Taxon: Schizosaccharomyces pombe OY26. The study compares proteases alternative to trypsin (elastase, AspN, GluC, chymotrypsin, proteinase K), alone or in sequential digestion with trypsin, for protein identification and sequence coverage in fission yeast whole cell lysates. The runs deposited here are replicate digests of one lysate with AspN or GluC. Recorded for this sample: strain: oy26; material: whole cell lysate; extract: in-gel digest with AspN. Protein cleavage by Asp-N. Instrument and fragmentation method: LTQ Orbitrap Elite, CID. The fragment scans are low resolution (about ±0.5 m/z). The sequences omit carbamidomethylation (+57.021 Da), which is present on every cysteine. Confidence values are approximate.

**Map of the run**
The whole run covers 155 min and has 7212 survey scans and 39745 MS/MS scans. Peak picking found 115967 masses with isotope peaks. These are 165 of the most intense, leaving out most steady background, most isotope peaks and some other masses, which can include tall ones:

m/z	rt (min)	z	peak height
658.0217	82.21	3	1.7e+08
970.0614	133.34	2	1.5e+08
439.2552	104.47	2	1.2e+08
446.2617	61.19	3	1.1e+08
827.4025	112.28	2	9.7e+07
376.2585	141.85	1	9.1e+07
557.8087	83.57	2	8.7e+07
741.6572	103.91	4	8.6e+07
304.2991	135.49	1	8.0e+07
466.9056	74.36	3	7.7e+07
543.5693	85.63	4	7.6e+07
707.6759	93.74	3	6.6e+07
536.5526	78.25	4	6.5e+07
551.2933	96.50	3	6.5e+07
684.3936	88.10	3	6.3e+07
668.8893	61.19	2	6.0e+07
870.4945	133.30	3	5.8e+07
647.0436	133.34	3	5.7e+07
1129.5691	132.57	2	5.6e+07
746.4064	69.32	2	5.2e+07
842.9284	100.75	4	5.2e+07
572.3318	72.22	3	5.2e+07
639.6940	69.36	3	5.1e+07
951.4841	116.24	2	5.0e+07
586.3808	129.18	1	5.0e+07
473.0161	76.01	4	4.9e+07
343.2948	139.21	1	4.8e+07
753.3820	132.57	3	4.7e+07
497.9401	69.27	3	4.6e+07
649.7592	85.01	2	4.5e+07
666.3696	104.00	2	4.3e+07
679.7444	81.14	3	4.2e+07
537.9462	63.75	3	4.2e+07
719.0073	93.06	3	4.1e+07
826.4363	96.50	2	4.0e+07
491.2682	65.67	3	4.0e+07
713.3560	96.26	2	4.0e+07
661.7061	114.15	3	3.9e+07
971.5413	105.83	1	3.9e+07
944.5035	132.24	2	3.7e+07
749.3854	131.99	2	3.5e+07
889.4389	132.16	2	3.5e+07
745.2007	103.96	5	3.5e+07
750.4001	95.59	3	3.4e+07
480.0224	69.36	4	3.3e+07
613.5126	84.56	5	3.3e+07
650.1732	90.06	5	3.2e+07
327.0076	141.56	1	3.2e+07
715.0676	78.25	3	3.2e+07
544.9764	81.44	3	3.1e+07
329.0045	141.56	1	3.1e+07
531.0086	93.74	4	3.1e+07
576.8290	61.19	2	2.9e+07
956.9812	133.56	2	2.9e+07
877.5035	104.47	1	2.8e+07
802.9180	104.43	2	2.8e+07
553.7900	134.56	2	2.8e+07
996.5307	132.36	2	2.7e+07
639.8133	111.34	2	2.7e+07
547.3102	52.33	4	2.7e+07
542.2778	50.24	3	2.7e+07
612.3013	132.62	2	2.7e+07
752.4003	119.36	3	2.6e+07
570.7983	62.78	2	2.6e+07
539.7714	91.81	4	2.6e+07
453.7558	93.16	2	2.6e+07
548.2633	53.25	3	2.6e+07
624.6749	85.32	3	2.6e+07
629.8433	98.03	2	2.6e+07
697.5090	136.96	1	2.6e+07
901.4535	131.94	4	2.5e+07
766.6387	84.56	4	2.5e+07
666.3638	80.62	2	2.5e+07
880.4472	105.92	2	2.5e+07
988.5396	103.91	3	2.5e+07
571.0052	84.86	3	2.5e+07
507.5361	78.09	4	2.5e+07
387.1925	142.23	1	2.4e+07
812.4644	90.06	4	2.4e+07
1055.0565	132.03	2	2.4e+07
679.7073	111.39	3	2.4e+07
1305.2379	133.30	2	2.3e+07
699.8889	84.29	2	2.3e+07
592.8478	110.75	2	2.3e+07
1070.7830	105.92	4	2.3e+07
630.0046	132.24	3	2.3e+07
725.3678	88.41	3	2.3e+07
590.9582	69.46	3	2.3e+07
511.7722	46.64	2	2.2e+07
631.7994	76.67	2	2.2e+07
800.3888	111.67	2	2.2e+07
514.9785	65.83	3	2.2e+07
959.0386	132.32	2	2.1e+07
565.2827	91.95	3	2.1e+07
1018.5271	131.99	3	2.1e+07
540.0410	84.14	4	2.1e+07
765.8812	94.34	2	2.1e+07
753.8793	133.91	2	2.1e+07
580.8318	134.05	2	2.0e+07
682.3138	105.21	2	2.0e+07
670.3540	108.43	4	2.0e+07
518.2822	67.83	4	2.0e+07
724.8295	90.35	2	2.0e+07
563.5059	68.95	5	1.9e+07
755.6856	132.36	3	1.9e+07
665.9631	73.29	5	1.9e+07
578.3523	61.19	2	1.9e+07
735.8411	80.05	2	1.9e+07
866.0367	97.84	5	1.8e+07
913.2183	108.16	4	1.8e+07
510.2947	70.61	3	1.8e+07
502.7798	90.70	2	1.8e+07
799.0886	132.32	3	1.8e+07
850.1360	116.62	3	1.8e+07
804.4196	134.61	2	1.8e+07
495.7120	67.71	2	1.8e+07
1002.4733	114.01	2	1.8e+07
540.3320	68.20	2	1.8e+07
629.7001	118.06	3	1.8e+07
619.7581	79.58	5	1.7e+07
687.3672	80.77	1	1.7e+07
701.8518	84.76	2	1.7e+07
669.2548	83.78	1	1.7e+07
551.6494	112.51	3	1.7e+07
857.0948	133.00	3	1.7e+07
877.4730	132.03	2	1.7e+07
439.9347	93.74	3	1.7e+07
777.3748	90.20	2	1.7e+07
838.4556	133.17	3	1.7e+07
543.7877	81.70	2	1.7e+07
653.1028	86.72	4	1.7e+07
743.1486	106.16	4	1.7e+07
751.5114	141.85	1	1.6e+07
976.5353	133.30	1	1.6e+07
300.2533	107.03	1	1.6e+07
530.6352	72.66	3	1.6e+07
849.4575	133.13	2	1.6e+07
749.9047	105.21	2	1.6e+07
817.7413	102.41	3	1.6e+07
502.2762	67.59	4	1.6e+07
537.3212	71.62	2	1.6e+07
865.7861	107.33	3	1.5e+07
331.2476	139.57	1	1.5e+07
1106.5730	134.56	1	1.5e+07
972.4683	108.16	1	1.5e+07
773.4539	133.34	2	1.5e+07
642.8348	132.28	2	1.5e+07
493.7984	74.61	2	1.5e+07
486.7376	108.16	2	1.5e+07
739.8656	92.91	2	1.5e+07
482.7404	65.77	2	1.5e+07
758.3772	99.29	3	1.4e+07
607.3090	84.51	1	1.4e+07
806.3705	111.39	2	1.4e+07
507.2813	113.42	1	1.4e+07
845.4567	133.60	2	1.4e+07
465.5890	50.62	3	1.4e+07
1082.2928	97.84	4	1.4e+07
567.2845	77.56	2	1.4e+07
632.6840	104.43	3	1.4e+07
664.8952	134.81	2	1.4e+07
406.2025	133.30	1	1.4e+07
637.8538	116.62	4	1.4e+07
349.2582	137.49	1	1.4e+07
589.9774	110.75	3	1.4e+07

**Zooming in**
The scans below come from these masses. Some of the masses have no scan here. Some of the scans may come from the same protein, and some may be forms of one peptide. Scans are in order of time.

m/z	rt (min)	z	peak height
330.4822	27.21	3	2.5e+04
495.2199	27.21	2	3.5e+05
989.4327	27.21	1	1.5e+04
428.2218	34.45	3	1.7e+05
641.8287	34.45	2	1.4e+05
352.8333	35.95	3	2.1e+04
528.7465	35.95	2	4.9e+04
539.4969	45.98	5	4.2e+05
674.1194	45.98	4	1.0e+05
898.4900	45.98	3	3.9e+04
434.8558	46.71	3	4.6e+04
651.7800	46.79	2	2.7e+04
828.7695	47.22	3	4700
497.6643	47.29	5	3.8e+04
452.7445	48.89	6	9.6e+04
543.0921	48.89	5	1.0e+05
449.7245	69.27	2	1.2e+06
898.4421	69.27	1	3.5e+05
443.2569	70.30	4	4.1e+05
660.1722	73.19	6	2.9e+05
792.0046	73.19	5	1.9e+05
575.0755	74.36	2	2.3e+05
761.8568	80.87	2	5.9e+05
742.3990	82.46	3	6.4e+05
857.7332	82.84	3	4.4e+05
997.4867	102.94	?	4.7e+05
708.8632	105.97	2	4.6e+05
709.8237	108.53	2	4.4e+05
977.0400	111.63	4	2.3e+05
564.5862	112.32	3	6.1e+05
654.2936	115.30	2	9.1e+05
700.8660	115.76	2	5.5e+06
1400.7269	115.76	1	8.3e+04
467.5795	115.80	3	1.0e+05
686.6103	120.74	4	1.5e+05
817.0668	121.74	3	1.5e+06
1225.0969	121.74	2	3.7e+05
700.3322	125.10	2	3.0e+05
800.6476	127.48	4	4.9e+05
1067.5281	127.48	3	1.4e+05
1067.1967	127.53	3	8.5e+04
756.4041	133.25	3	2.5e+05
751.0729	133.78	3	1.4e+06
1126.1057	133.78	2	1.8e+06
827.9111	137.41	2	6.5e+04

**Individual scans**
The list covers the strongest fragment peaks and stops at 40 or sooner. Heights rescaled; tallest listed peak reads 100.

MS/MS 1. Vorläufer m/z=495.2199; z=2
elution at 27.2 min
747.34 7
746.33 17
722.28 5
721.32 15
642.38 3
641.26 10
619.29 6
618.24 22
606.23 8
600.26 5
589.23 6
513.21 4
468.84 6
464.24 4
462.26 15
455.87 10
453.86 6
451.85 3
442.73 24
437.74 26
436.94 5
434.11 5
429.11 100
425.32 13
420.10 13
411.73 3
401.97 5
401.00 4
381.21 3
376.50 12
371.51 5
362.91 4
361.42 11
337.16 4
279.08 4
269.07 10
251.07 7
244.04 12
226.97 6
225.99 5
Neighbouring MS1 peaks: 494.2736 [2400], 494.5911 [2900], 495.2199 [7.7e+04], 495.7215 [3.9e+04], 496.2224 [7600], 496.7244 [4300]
ID: DQKPHDYS
Posterior probability: 99%
Fragment matches: y(7)-H2O++ (429.11), y(7)++ (437.74), b(7)++ (442.73), y(5)+ (618.24), y(6)+ (746.33), b(6)+ (721.32), b(2)+ (244.04), y(2)+ (269.07), b(5)+ (606.23), y(2)-H2O+ (251.07), y(6)+ isotope (747.34), y(5)+ isotope (619.29), b(5)-NH3+ (589.23), b(2)-NH3+ (226.97), y(5)-H2O+ (600.26), b(6)+ isotope (722.28), b(2)-H2O+ (225.99)

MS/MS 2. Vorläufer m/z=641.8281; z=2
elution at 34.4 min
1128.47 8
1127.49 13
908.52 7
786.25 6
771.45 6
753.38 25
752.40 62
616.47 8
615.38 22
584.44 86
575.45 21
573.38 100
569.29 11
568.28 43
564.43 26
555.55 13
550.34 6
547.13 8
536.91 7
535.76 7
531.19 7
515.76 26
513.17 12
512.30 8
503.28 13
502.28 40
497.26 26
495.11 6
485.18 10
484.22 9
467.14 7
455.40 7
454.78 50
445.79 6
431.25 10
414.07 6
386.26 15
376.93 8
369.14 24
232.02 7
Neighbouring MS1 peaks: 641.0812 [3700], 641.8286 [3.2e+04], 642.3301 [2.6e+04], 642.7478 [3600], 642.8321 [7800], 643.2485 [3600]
ID: DGSDGVLAAKGRH
Posterior probability: 99%
Fragment matches: y(12)++ (584.44), y(7)+ (752.40), y(9)++ (454.78), y(5)+ (568.28), y(4)+ (497.26), b(12)++ (564.43), y(7)+ isotope (753.38), y(3)+ (369.14), y(12)-H2O++ (575.45), b(12)+ (1127.49), b(6)-H2O+ (513.17), y(5)+ isotope (569.29), y(7)++ (376.93), y(10)++ (512.30), b(12)+ isotope (1128.47), b(6)+ (531.19), a(3)+ (232.02), y(9)+ (908.52), b(5)-H2O+ (414.07), y(5)-H2O+ (550.34), b(9)+ (786.25)

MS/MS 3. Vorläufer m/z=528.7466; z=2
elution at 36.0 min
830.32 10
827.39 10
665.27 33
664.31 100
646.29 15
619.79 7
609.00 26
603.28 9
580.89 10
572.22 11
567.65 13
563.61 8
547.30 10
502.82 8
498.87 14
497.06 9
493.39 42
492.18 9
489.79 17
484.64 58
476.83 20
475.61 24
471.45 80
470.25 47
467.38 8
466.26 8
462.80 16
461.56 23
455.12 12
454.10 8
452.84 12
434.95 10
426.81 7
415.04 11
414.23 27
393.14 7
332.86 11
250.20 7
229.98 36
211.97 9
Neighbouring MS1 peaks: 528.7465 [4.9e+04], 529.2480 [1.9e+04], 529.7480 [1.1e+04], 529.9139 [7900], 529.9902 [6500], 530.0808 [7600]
ID: DNYPRPSHA
Posterior probability: 99%
Fragment matches: y(6)+ (664.31), y(8)++ (471.45), b(8)++ (484.64), b(2)+ (229.98), y(6)+ isotope (665.27), y(7)++ (414.23), b(5)+ (646.29), y(6)++ (332.86), y(7)+ (827.39), b(7)+ (830.32), b(2)-H2O+ (211.97)

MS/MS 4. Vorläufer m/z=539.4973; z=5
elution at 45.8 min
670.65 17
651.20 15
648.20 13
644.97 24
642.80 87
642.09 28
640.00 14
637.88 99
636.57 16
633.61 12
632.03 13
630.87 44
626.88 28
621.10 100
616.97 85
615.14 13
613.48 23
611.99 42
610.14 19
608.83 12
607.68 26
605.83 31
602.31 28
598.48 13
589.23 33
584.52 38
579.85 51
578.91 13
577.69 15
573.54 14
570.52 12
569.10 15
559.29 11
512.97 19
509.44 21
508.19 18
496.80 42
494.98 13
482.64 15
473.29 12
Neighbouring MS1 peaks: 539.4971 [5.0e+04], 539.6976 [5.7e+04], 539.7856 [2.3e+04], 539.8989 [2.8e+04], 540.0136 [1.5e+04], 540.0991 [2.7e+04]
ID: DVQVQLTRRRPGQSNLTTPRNEK
Posterior probability: 90%
Fragment matches: no ion series assigned

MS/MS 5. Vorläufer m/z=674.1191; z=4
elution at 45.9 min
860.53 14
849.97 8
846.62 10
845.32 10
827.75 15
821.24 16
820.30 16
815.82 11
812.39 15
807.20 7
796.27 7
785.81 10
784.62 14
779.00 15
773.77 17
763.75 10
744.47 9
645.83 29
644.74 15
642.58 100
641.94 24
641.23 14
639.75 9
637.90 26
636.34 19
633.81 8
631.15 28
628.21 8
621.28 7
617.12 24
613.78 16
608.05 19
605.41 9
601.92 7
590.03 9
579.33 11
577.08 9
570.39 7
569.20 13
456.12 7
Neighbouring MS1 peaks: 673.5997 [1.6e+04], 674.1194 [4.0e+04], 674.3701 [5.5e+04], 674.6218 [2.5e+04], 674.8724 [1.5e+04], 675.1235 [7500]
ID: DVQVQLTRRRPGQSNLTTPRNEK
Posterior probability: 90%
Fragment matches: y(7)+ (845.32), y(6)+ (744.47), b(22)+++ (849.97)

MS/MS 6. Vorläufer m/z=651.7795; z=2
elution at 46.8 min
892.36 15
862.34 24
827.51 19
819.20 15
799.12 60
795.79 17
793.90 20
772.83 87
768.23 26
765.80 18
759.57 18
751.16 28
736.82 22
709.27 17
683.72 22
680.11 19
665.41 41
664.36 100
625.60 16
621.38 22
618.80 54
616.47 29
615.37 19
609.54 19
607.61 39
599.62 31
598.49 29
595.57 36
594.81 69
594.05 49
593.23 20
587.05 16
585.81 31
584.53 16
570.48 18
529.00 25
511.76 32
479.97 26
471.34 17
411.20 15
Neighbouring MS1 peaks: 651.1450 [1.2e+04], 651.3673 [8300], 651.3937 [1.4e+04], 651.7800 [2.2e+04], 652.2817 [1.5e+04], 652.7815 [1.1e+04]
Against scan 3, this peptide measures about 246.07 Da heavier. Recurring here: that scan's y(6)+, y(7)+ and y(8)++. Shifted by that mass: that scan's b(5)+ to 892.36 (b(7)+ here).
ID: DMDNYPRPSHA
Posterior probability: 99%
Fragment matches: y(6)+ (664.36), y(6)+ isotope (665.41), y(9)++ (529.00), y(7)+ (827.51), y(8)++ (471.34), b(7)+ (892.36), y(4)+ (411.20)

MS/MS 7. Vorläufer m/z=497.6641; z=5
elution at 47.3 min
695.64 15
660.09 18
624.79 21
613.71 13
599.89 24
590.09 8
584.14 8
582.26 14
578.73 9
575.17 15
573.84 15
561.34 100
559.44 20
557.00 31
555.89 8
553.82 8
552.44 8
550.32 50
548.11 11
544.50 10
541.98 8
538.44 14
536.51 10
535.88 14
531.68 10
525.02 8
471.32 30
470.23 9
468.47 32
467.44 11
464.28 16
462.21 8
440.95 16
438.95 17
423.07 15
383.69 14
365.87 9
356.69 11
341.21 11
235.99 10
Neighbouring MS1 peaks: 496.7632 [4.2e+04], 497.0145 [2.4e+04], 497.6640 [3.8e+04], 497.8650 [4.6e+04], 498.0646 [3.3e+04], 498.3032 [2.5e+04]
ID: DKTTVRCPHAATAAKMAERITR
Posterior probability: 90%
Fragment matches: y(12)++ (660.09), y(7)++ (438.95), y(13)++ (695.64), y(9)++ (538.44), y(15)+++ (541.98)

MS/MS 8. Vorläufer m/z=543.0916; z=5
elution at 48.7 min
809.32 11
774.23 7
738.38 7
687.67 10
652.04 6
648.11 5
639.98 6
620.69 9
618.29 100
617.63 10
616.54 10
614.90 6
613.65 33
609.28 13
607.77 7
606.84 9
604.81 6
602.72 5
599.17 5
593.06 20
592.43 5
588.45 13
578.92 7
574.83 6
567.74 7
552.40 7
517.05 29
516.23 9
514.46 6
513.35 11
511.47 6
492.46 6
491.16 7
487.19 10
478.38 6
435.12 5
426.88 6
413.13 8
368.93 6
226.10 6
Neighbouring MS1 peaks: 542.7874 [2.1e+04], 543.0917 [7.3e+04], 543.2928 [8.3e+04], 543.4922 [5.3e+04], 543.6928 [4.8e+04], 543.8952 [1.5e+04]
ID: DKTTVRCPHAATAAKMAERITRAR
Posterior probability: 90%
Fragment matches: y(15)++ (809.32), y(5)+ or y(10)++ (616.54), y(12)++ (687.67), y(14)+++ (516.23), y(9)++ (552.40), b(2)-H2O+ (226.10)

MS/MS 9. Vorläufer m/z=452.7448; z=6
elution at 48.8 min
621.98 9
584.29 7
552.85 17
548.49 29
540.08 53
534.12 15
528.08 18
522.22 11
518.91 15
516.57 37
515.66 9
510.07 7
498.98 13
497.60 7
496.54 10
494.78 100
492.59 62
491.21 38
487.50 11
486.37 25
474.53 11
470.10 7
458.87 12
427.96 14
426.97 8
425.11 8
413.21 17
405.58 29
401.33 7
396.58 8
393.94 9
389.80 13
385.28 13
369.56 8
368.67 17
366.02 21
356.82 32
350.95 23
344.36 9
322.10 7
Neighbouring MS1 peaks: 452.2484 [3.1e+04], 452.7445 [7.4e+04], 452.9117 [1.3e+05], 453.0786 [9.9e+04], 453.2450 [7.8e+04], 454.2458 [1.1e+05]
ID: DKTTVRCPHAATAAKMAERITRAR
Posterior probability: 90%
Fragment matches: y(13)+++ (492.59), y(15)+++ (540.08), b(9)++ (548.49)

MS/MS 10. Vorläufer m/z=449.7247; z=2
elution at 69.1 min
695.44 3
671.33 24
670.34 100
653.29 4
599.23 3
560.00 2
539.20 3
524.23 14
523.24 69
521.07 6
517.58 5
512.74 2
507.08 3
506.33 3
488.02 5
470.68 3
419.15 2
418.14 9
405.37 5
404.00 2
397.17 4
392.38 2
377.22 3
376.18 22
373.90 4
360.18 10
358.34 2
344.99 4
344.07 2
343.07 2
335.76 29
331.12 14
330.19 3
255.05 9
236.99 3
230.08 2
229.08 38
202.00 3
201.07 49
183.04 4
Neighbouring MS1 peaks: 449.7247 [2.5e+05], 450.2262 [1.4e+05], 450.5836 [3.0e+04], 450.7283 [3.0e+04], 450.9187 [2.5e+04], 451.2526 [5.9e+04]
ID: DLFYRNA
Posterior probability: 99%
Fragment matches: y(5)+ (670.34), y(4)+ (523.24), a(2)+ (201.07), b(2)+ (229.08), y(5)++ (335.76), y(5)+ isotope (671.33), b(3)+ (376.18), y(4)+ isotope (524.23), y(3)+ (360.18), y(5)-NH3+ (653.29), b(5)+ (695.44), b(4)+ (539.20), b(3)+ isotope (377.22)

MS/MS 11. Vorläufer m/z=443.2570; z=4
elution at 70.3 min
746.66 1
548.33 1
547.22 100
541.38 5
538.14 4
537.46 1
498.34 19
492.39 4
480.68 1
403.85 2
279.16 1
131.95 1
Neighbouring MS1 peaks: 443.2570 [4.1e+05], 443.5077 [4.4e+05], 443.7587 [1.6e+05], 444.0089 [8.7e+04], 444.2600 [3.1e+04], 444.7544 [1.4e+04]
ID: DAGKKILKHTNWVFL
Posterior probability: 60%
Fragment matches: b(10)++ or b(14)+++ (547.22), b(13)+++ (498.34), y(2)+ (279.16)

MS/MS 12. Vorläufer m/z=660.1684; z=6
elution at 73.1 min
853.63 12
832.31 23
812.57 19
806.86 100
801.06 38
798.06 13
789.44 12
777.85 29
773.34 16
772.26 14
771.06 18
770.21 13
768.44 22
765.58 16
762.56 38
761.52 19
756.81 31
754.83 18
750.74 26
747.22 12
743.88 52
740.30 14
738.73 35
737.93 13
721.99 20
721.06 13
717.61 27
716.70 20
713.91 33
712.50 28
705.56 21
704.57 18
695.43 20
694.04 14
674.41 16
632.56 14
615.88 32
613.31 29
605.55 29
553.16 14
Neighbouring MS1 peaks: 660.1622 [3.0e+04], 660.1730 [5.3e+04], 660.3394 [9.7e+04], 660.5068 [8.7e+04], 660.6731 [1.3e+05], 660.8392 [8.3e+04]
ID: DKLEAKLAHAMMSIPATKSFEIGSGREGCKVAGSKHN
Posterior probability: 90%
Fragment matches: y(14)++ (743.88), b(13)++ (713.91), y(6)+ (613.31), y(7)+ (712.50)

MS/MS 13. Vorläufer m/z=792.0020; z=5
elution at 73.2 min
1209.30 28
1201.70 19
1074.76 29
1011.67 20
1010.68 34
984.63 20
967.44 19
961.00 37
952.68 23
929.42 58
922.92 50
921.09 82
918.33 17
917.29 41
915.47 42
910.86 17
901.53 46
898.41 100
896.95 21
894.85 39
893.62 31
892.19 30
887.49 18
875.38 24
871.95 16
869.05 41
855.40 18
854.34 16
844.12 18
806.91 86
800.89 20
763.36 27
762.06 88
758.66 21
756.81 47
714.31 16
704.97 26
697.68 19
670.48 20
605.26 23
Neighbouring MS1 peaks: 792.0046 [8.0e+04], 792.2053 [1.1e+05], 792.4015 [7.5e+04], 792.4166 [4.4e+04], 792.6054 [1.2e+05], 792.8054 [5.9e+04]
ID: DKLEAKLAHAMMSIPATKSFEIGSGREGCKVAGSKHN
Posterior probability: 90%
Fragment matches: y(19)++ (1010.68), y(17)++ (893.62), y(20)++ (1074.76), y(23)++ (1209.30), b(12)++ (670.48), y(18)++ or b(27)+++ (967.44)

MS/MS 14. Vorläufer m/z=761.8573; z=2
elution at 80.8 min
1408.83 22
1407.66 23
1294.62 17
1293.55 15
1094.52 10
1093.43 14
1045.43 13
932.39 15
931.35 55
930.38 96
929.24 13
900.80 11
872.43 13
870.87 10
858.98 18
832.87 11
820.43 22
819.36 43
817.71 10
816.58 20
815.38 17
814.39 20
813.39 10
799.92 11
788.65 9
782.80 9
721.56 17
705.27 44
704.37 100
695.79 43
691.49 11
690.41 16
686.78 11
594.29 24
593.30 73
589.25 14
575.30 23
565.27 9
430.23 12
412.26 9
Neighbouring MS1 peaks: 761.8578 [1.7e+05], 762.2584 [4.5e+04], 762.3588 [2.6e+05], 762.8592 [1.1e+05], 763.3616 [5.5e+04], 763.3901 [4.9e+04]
ID: DSKVYPEPETFNP
Posterior probability: 99%
Fragment matches: y(6)+ (704.37), y(8)+ (930.38), b(5)+ (593.30), y(8)+ isotope (931.35), y(6)+ isotope (705.27), b(7)+ (819.36), b(5)+ isotope (594.29), y(12)+ or b(12)+ (1407.66), b(5)-H2O+ (575.30), b(7)+ isotope (820.43), b(6)+ (690.41), b(11)+ (1293.55), y(5)-H2O+ (589.25), y(9)+ (1093.43), b(9)+ (1045.43), b(4)+ (430.23), y(9)+ isotope (1094.52), b(4)-H2O+ (412.26), a(5)+ (565.27)

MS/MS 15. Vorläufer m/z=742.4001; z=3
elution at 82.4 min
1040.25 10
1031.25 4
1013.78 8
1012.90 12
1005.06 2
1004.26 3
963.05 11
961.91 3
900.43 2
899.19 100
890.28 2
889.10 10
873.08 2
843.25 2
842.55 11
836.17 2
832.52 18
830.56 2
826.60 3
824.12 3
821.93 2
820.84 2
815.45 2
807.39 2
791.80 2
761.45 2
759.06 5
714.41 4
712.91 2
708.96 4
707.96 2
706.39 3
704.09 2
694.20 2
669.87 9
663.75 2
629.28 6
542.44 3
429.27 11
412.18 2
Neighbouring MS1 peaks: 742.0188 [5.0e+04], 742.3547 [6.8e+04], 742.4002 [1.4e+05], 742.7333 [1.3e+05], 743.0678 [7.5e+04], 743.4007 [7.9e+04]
ID: DAVMIQQSRIASRNLLPNAQ
Posterior probability: 90%
Fragment matches: b(16)++ (899.19), y(9)+ (1012.90), y(4)+ (429.27), b(15)++ (842.55), b(19)++ (1040.25), y(9)+ isotope (1013.78), b(19)-H2O++ (1031.25)

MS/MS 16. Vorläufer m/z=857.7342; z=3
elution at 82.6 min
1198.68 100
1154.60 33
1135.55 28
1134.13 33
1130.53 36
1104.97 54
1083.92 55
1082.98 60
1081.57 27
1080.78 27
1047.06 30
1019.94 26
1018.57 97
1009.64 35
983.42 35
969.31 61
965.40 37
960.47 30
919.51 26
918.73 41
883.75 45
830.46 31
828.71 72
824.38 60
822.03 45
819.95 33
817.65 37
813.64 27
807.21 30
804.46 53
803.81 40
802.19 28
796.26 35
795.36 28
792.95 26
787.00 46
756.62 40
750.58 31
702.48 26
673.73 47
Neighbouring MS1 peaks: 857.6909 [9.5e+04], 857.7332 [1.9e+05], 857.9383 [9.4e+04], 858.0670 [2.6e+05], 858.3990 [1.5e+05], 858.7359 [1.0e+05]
ID: DWKNSKEAFSNEAVSAATVETESA
Posterior probability: 90%
Fragment matches: b(19)++ (1018.57), b(18)++ (969.31), b(20)++ (1082.98), b(17)++ (918.73), b(14)++ (803.81), y(10)+ (965.40), y(8)+ (807.21), y(12)+ or y(22)++ (1135.55), b(14)-NH3++ or b(14)-H2O++ (795.36)

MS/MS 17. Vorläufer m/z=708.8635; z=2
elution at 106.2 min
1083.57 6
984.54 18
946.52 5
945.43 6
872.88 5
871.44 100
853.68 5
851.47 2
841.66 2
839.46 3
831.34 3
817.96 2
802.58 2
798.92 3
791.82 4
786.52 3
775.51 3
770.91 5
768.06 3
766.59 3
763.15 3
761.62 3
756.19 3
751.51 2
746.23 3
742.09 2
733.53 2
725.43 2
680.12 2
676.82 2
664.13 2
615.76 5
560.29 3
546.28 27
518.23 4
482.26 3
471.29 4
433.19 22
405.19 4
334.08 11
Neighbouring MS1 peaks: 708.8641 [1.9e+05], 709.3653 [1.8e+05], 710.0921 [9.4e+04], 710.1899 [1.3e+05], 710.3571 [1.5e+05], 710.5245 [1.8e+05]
ID: DAM[+15.9949]VIPTLYGALH
Posterior probability: 90%
Fragment matches: y(8)+ (871.44), b(5)+ (546.28), b(4)+ (433.19), y(9)+ (984.54), b(3)+ (334.08), y(10)+ (1083.57), a(5)+ (518.23), a(4)+ (405.19), y(5)+ (560.29), b(8)-H2O+ (839.46)

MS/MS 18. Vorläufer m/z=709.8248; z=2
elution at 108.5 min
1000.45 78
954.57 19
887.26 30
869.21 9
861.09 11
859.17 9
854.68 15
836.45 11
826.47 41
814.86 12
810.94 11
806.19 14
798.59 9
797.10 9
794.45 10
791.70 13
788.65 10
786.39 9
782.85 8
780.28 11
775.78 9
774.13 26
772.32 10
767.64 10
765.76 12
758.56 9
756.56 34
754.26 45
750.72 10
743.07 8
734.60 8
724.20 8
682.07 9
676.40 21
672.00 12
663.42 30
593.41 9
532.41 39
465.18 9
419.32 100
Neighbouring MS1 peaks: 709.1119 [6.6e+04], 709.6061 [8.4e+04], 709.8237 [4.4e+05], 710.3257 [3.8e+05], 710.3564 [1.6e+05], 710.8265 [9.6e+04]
ID: DDYAQYMIPFR
Posterior probability: 99%
Fragment matches: y(3)+ (419.32), b(8)+ (1000.45), y(6)+ (826.47), y(4)+ (532.41), b(7)+ (887.26), y(5)+ (663.42), y(7)+ (954.57), b(5)+ (593.41), b(4)+ (465.18)

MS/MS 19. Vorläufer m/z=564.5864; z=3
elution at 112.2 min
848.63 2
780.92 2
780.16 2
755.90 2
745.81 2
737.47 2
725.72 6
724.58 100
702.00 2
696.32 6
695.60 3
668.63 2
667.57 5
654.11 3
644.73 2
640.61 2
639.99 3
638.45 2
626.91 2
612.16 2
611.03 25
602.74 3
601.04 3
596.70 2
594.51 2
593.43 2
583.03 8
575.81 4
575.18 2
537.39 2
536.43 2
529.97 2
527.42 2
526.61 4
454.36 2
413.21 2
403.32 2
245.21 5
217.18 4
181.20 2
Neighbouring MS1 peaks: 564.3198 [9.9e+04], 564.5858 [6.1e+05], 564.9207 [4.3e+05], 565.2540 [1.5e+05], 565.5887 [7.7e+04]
ID: no confident match

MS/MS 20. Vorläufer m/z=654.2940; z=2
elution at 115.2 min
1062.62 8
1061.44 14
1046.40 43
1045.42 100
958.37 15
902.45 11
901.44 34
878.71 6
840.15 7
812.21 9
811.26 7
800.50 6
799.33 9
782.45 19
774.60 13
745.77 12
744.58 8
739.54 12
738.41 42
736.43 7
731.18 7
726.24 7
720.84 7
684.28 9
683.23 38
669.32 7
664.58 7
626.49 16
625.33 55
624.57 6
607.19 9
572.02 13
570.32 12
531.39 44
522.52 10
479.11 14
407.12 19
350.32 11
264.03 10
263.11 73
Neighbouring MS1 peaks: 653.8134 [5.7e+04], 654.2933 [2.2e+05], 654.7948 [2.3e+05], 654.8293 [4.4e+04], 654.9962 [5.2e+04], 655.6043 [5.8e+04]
ID: DMCYLKFSPF
Posterior probability: 99%
Fragment matches: b(8)+ (1045.42), y(2)+ (263.11), y(5)+ (625.33), y(8)++ (531.39), b(8)+ isotope (1046.40), y(6)+ (738.41), b(5)+ (683.23), y(7)+ (901.44), b(3)+ (407.12), y(5)+ isotope (626.49), b(7)+ (958.37), y(4)-H2O+ (479.11), y(8)+ (1061.44), b(9)++ (572.02), y(6)+ isotope (739.54), b(4)+ (570.32), y(7)+ isotope (902.45), y(3)+ (350.32), b(5)+ isotope (684.28), y(8)+ isotope (1062.62), b(6)+ (811.26)

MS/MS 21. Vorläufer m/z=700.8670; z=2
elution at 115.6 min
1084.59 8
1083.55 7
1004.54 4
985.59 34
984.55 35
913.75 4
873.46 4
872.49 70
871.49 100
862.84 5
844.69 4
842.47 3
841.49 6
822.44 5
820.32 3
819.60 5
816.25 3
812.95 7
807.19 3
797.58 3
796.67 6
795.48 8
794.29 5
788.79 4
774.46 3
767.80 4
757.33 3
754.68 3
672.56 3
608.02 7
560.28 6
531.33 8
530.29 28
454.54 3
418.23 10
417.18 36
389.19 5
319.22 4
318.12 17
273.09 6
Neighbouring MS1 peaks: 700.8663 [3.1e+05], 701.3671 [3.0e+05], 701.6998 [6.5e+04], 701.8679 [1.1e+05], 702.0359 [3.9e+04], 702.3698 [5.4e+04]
Relative to scan 17, this peptide measures about 15.99 Da lighter. Shared peaks include that scan's y(5)+, y(8)+, y(9)+ and y(10)+. Shifted by that mass: scan 17's b(3)+ to 318.12, b(4)+ to 417.18, b(5)+ to 530.29.
ID: DAMVIPTLYGALH
Posterior probability: 99%
Fragment matches: y(8)+ (871.49), y(8)+ isotope (872.49), b(4)+ (417.18), y(9)+ (984.55), b(5)+ (530.29), b(3)+ (318.12), b(4)+ isotope (418.23), b(5)+ isotope (531.33), y(11)++ (608.02), y(10)+ (1083.55), y(5)+ (560.28), b(8)+ (841.49), a(4)+ (389.19), b(9)+ (1004.54), b(8)+ isotope (842.47), y(7)+ (774.46)

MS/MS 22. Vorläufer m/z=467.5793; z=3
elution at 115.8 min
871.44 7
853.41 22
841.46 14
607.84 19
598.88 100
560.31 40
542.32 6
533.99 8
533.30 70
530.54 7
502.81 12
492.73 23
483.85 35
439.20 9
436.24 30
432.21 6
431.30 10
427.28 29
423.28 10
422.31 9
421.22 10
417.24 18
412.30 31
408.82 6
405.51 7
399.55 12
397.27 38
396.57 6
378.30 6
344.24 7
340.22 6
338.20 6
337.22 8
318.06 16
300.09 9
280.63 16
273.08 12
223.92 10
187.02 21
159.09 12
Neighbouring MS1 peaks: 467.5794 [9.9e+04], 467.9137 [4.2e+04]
The same neutral mass as scan 21, in a different charge state and at about the same time. Shared peaks include scan 21's b(3)+, b(4)+, b(8)+, y(5)+, y(8)+ and y(11)++.
ID: DAMVIPTLYGALH
Posterior probability: 99%
Fragment matches: y(11)-H2O++ (598.88), y(10)-H2O++ (533.30), y(5)+ (560.31), y(4)+ (397.27), y(9)-H2O++ (483.85), b(8)-H2O++ (412.30), y(8)++ (436.24), y(8)-H2O++ (427.28), y(9)++ (492.73), b(2)+ (187.02), y(11)++ (607.84), b(4)+ (417.24), y(5)++ (280.63), b(3)+ (318.06), b(8)+ (841.46), b(9)++ (502.81), a(2)+ (159.09), b(8)++ (421.22), b(3)-H2O+ (300.09), y(6)++ (337.22), y(8)+ (871.44), y(3)+ (340.22)

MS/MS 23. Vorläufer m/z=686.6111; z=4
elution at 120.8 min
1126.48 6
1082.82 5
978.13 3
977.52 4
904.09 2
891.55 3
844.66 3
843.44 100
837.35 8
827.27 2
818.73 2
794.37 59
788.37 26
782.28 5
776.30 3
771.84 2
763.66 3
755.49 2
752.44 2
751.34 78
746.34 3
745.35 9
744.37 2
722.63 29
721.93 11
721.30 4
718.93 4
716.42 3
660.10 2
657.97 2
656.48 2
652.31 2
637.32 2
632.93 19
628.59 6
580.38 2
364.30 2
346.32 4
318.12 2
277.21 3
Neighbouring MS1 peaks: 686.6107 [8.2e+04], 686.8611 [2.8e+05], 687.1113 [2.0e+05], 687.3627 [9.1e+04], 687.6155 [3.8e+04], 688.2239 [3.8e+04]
ID: DTFESPITAEYLKFLNKITREEV
Posterior probability: 90%
Fragment matches: y(21)+++ (843.44), y(19)+++ (751.34), y(20)+++ (794.37), y(20)-H2O+++ (788.37), y(5)+ (632.93), y(18)+++ (721.93), y(12)++ (745.35), y(18)++ (1082.82), y(16)++ (977.52), y(16)+++ (652.31)

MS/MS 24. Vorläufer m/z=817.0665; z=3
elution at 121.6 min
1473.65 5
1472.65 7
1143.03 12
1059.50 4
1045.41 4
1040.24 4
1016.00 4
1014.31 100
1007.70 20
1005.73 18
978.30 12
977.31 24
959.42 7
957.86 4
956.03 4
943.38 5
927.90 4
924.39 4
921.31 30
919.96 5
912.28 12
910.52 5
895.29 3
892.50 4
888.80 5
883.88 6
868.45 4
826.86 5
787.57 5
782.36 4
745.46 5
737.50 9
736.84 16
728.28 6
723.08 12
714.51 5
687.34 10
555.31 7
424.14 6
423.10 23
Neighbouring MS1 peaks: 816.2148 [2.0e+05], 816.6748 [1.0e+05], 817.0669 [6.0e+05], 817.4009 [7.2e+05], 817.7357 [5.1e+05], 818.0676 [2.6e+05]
ID: DSIGGTVTCVIRNVPTGLGEPCF
Posterior probability: 90%
Fragment matches: b(20)++ (1014.31), b(18)++ (921.31), y(9)+ (977.31), y(3)+ (423.10), b(14)++ (736.84), y(9)+ isotope (978.30), b(22)++ (1143.03), b(18)-H2O++ or b(18)-NH3++ (912.28), b(13)++ (687.34), y(9)-H2O+ (959.42), b(14)+ (1472.65), y(3)+ isotope (424.14), b(16)-H2O++ (826.86), b(14)+ isotope (1473.65), y(16)++ (910.52)

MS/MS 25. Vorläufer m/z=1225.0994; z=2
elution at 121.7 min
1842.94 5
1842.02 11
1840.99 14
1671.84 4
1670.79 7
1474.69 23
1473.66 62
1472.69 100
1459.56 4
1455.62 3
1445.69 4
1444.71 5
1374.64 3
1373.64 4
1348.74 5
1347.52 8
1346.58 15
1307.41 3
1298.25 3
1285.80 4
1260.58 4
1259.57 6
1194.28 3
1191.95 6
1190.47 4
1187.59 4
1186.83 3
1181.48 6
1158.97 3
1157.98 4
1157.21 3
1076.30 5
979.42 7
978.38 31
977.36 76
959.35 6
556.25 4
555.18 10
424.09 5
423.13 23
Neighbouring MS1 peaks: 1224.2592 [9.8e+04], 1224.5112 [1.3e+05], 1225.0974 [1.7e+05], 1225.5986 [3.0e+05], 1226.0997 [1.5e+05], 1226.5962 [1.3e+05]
The same neutral mass as scan 24, at another charge and at about the same time. Recurring here: that scan's b(14)+, y(3)+ and y(9)+.
ID: DSIGGTVTCVIRNVPTGLGEPCF
Posterior probability: 90%
Fragment matches: b(14)+ (1472.69), y(9)+ (977.36), b(14)+ isotope (1473.66), y(9)+ isotope (978.38), y(3)+ (423.13), y(12)+ (1346.58), b(18)+ (1840.99), b(18)+ isotope (1842.02), y(12)+ isotope (1347.52), b(16)+ (1670.79), b(12)+ (1259.57), y(9)-H2O+ (959.35), y(3)+ isotope (424.09), a(14)+ (1444.71), y(10)+ (1076.30), b(12)+ isotope (1260.58), b(16)+ isotope (1671.84), y(11)+ (1190.47), b(13)+ (1373.64), y(13)+ (1459.56), b(14)-NH3+ (1455.62), b(13)+ isotope (1374.64)

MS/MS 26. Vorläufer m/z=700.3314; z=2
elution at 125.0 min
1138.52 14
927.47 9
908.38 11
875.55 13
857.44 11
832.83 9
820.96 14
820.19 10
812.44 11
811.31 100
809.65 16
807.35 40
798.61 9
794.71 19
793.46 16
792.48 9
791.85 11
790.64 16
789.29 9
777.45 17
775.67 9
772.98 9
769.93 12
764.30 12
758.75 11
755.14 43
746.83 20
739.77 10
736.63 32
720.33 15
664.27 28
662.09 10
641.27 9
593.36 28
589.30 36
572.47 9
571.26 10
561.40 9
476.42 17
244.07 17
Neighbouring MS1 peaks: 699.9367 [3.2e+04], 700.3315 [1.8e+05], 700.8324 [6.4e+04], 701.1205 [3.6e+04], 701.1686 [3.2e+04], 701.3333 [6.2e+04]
ID: DTQMIFATTFPQ
Posterior probability: 99%
Fragment matches: y(7)+ (811.31), b(7)+ (807.35), b(5)+ (589.30), y(6)+ (664.27), y(5)+ (593.36), y(2)+ (244.07), y(7)-H2O+ (793.46), b(10)-H2O+ (1138.52), y(7)+ isotope (812.44), b(8)+ (908.38), b(5)-H2O+ (571.26), b(7)-H2O+ (789.29), a(5)+ (561.40)

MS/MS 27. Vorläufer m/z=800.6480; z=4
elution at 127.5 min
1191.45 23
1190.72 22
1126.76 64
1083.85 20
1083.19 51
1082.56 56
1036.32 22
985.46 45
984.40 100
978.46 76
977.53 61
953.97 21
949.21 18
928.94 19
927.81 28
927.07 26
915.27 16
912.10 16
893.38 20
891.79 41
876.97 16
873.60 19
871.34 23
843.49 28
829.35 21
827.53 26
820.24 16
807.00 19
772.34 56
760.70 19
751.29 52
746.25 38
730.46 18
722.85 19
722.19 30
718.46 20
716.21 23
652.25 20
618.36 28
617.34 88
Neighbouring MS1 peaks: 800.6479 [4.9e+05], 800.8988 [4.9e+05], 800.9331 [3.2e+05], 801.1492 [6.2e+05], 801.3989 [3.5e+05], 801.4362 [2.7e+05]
Against scan 23, this peptide measures about 456.15 Da heavier. The peaks in common include scan 23's y(16)++, y(16)+++, y(18)++, y(18)+++ and y(19)+++.
ID: DPEDDTFESPITAEYLKFLNKITREEV
Posterior probability: 90%
Fragment matches: y(16)++ (977.53), y(18)++ (1082.56), y(19)+++ (751.29), y(14)++ (891.79), y(6)+ (746.25), y(18)+++ (722.19), y(15)++ (927.07), y(20)++ (1190.72), b(9)+ (1036.32), y(16)+++ (652.25), b(8)+ (949.21), y(23)+++ (915.27), y(22)+++ (876.97), b(7)+ (820.24)

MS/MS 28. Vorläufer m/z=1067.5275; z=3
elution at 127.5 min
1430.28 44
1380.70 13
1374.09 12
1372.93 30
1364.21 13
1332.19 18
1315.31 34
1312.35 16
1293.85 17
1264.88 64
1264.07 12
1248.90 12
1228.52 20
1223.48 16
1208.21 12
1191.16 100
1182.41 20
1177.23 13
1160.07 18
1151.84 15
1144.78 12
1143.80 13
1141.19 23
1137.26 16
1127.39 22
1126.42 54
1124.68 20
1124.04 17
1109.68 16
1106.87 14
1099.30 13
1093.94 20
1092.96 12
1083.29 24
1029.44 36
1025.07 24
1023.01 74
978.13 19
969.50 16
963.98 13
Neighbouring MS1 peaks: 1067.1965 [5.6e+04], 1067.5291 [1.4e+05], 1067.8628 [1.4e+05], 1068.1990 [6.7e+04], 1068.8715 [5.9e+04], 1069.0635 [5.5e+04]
ID: DPEDDTFESPITAEYLKFLN[+0.9840]KITREEV
Posterior probability: 60%
Fragment matches: y(20)++ (1191.16), y(21)++ (1264.88), y(19)++ (1126.42), y(24)++ (1430.28), y(26)+++ (1029.44), y(22)++ (1315.31), y(23)++ (1372.93), y(18)++ (1083.29), b(11)-H2O+ or b(21)++ (1228.52), y(16)++ (978.13)

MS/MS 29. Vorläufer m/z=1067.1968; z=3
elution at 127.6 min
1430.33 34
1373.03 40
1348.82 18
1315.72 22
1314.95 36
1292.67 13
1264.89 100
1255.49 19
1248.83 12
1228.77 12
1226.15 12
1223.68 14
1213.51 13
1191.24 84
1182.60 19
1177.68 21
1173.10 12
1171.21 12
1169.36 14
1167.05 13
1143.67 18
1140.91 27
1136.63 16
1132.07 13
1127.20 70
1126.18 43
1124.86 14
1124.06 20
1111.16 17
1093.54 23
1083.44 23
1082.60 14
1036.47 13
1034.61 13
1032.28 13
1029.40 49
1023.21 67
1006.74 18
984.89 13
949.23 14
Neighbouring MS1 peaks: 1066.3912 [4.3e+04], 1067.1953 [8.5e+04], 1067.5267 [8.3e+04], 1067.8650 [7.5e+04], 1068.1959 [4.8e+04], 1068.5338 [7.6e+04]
The same neutral mass as scan 27, at another charge and at about the same time. The peaks in common include scan 27's b(8)+, b(9)+ and y(18)++.
ID: DPEDDTFESPITAEYLKFLNKITREEV
Posterior probability: 60%
Fragment matches: y(19)++ (1126.18), y(22)++ (1314.95), b(8)+ (949.23), y(18)++ (1082.60), b(9)+ (1036.47), y(10)+ (1248.83)

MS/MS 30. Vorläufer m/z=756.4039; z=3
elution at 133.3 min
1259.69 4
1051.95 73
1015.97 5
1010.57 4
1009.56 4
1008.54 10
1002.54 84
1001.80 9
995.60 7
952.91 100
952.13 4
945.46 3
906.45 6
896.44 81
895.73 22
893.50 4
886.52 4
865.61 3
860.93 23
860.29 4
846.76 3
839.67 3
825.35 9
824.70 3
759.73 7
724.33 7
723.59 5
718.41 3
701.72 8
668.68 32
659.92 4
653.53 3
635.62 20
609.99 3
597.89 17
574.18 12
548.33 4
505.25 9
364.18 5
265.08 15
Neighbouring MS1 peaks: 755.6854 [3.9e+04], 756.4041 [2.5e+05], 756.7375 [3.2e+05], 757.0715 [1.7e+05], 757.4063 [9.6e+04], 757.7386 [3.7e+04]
ID: DPCVVPRAIPIVEAMAALVVM[+15.9949]
Posterior probability: 99%
Fragment matches: b(18)++ (952.91), b(19)++ (1002.54), b(17)++ (896.44), b(20)++ (1051.95), b(16)++ (860.93), y(2)+ (265.08), b(9)+ (1008.54), b(15)++ (825.35), b(9)++ (505.25), b(14)++ (759.73), y(3)+ (364.18), b(9)+ isotope (1009.56), y(5)+ (548.33), y(12)+ (1259.69), b(11)++ (609.99)

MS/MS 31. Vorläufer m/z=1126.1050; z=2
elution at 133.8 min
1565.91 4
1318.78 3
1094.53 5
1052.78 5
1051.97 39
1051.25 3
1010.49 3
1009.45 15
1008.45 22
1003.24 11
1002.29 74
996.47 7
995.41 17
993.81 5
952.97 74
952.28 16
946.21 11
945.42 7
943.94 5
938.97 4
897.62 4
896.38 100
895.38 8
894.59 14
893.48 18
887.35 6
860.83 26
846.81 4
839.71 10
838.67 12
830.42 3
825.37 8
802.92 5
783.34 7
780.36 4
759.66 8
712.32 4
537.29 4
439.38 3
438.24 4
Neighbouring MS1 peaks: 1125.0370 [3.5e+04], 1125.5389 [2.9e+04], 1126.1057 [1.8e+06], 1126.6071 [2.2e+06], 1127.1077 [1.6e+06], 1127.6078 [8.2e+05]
Relative to scan 30, this peptide measures about 15.99 Da lighter. Shared peaks include that scan's b(9)+, b(15)++, b(16)++, b(17)++, b(18)++, b(19)++ and b(20)++.
ID: DPCVVPRAIPIVEAMAALVVM
Posterior probability: 90%
Fragment matches: b(17)++ (896.38), b(19)++ (1002.29), b(18)++ (952.97), b(20)++ (1051.97), b(16)++ (860.83), b(9)+ (1008.45), b(9)+ isotope (1009.45), b(15)++ (825.37), y(15)-H2O+ (1565.91)

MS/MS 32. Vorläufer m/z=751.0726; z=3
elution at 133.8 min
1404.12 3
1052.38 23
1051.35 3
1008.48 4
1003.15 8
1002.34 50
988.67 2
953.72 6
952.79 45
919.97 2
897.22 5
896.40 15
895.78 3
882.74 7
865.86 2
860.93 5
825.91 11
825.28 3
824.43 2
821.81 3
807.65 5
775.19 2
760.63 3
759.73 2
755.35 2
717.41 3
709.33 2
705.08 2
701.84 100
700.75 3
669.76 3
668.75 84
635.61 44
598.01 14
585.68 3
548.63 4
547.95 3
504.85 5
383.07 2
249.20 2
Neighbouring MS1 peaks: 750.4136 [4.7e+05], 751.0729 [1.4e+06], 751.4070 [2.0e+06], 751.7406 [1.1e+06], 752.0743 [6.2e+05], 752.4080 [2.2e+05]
Same neutral mass as scan 31, in a different charge state and at about the same time. The peaks in common include scan 31's b(15)++, b(16)++, b(17)++, b(18)++ and b(19)++.
ID: DPCVVPRAIPIVEAMAALVVM
Posterior probability: 99%
Fragment matches: b(6)+ (668.75), b(19)++ (1002.34), b(18)++ (952.79), b(17)++ (896.40), b(16)++ (860.93), b(7)-NH3+ (807.65), b(15)++ (825.28), b(6)+ isotope (669.76), y(6)-H2O+ (585.68), b(8)+ (895.78), y(2)+ (249.20), b(14)++ (759.73)

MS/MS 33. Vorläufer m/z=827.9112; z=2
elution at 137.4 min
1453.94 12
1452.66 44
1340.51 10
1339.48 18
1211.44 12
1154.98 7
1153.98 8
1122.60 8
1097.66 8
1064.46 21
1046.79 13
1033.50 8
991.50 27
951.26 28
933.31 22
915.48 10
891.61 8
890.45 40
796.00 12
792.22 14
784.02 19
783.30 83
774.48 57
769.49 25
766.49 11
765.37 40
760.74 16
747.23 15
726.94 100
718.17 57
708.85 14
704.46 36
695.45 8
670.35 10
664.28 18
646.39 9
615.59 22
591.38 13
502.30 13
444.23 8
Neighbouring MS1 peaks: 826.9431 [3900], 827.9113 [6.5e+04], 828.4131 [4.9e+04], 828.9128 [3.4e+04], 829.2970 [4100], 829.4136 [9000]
ID: DATSSAMTWLFQLLA
Posterior probability: 99%
Fragment matches: b(13)+ (1452.66), y(7)+ (890.45), b(8)+ (765.37), y(6)+ (704.46), b(9)+ (951.26), y(8)+ (991.50), b(9)-H2O+ (933.31), b(10)+ (1064.46), b(7)+ (664.28), b(12)+ (1339.48), b(8)-H2O+ (747.23), y(5)+ (591.38), b(11)+ (1211.44), b(8)+ isotope (766.49), b(12)+ isotope (1340.51), y(7)+ isotope (891.61), y(9)+ (1122.60)

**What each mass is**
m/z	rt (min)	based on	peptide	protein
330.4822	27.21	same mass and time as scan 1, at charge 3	DQKPHDYS	SPCC1223.14
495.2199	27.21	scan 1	DQKPHDYS	SPCC1223.14
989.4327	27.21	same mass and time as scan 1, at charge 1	DQKPHDYS	SPCC1223.14
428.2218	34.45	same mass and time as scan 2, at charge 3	DGSDGVLAAKGRH	SPCC1223.14
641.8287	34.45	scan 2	DGSDGVLAAKGRH	SPCC1223.14
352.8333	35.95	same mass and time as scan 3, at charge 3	DNYPRPSHA	SPCC1223.14
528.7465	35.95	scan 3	DNYPRPSHA	SPCC1223.14
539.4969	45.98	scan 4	DVQVQLTRRRPGQSNLTTPRNEK	SPCC1223.14
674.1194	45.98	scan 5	DVQVQLTRRRPGQSNLTTPRNEK	SPCC1223.14
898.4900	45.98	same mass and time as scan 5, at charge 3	DVQVQLTRRRPGQSNLTTPRNEK	SPCC1223.14
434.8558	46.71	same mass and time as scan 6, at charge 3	DMDNYPRPSHA	SPCC1223.14
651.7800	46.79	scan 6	DMDNYPRPSHA	SPCC1223.14
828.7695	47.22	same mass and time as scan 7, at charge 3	DKTTVRCPHAATAAKMAERITR	SPCC1223.14
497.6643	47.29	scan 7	DKTTVRCPHAATAAKMAERITR	SPCC1223.14
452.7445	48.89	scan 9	DKTTVRCPHAATAAKMAERITRAR	SPCC1223.14
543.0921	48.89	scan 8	DKTTVRCPHAATAAKMAERITRAR	SPCC1223.14
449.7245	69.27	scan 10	DLFYRNA	SPCC1223.14
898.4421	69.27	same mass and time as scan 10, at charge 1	DLFYRNA	SPCC1223.14
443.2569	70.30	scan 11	DAGKKILKHTNWVFL (uncertain)	erg5, if the peptide is right
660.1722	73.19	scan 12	DKLEAKLAHAMMSIPATKSFEIGSGREGCKVAGSKHN	SPCC1223.14
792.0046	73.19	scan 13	DKLEAKLAHAMMSIPATKSFEIGSGREGCKVAGSKHN	SPCC1223.14
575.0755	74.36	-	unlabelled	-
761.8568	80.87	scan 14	DSKVYPEPETFNP	erg5
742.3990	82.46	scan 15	DAVMIQQSRIASRNLLPNAQ	SPCC1223.14
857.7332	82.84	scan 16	DWKNSKEAFSNEAVSAATVETESA	erg5
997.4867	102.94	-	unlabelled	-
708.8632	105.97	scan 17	DAM[+15.9949]VIPTLYGALH	erg5
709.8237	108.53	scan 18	DDYAQYMIPFR	erg5
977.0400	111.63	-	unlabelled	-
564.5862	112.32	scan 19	unlabelled	-
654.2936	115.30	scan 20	DMCYLKFSPF	erg5
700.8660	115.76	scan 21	DAMVIPTLYGALH	erg5
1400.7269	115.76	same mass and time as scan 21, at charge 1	DAMVIPTLYGALH	erg5
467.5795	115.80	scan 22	DAMVIPTLYGALH	erg5
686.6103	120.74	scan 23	DTFESPITAEYLKFLNKITREEV	SPCC1223.14
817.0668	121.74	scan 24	DSIGGTVTCVIRNVPTGLGEPCF	SPCC1223.14
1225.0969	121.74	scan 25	DSIGGTVTCVIRNVPTGLGEPCF	SPCC1223.14
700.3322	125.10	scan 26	DTQMIFATTFPQ	erg5
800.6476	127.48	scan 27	DPEDDTFESPITAEYLKFLNKITREEV	SPCC1223.14
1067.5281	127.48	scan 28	DPEDDTFESPITAEYLKFLN[+0.9840]KITREEV (uncertain)	SPCC1223.14, if the peptide is right
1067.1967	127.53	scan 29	DPEDDTFESPITAEYLKFLNKITREEV (uncertain)	SPCC1223.14, if the peptide is right
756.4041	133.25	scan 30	DPCVVPRAIPIVEAMAALVVM[+15.9949]	SPCC1223.14
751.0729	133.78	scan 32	DPCVVPRAIPIVEAMAALVVM	SPCC1223.14
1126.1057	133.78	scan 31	DPCVVPRAIPIVEAMAALVVM	SPCC1223.14
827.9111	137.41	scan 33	DATSSAMTWLFQLLA	erg5

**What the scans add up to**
- Scans 1, 2, 3, 4, 5, 6, 7, 8, 9, 10, 12, 13, 15, 23, 24, 25, 27, 30, 31 and 32: 14 peptides of Chorismate synthase (SPCC1223.14, O74413). These scans cover residues 38-60, 87-105, 175-225, 229-295 and 342-395 of its 395 residues. Scans 28 and 29 may belong here too.
- Scans 14, 16, 17, 18, 20, 21, 22, 26 and 33: 7 peptides of C-22 sterol desaturase ERG5 (erg5, O13820). These scans cover residues 181-191, 324-338, 410-435, 493-514 and 520-543 of its 543 residues. Scan 11 may belong here too.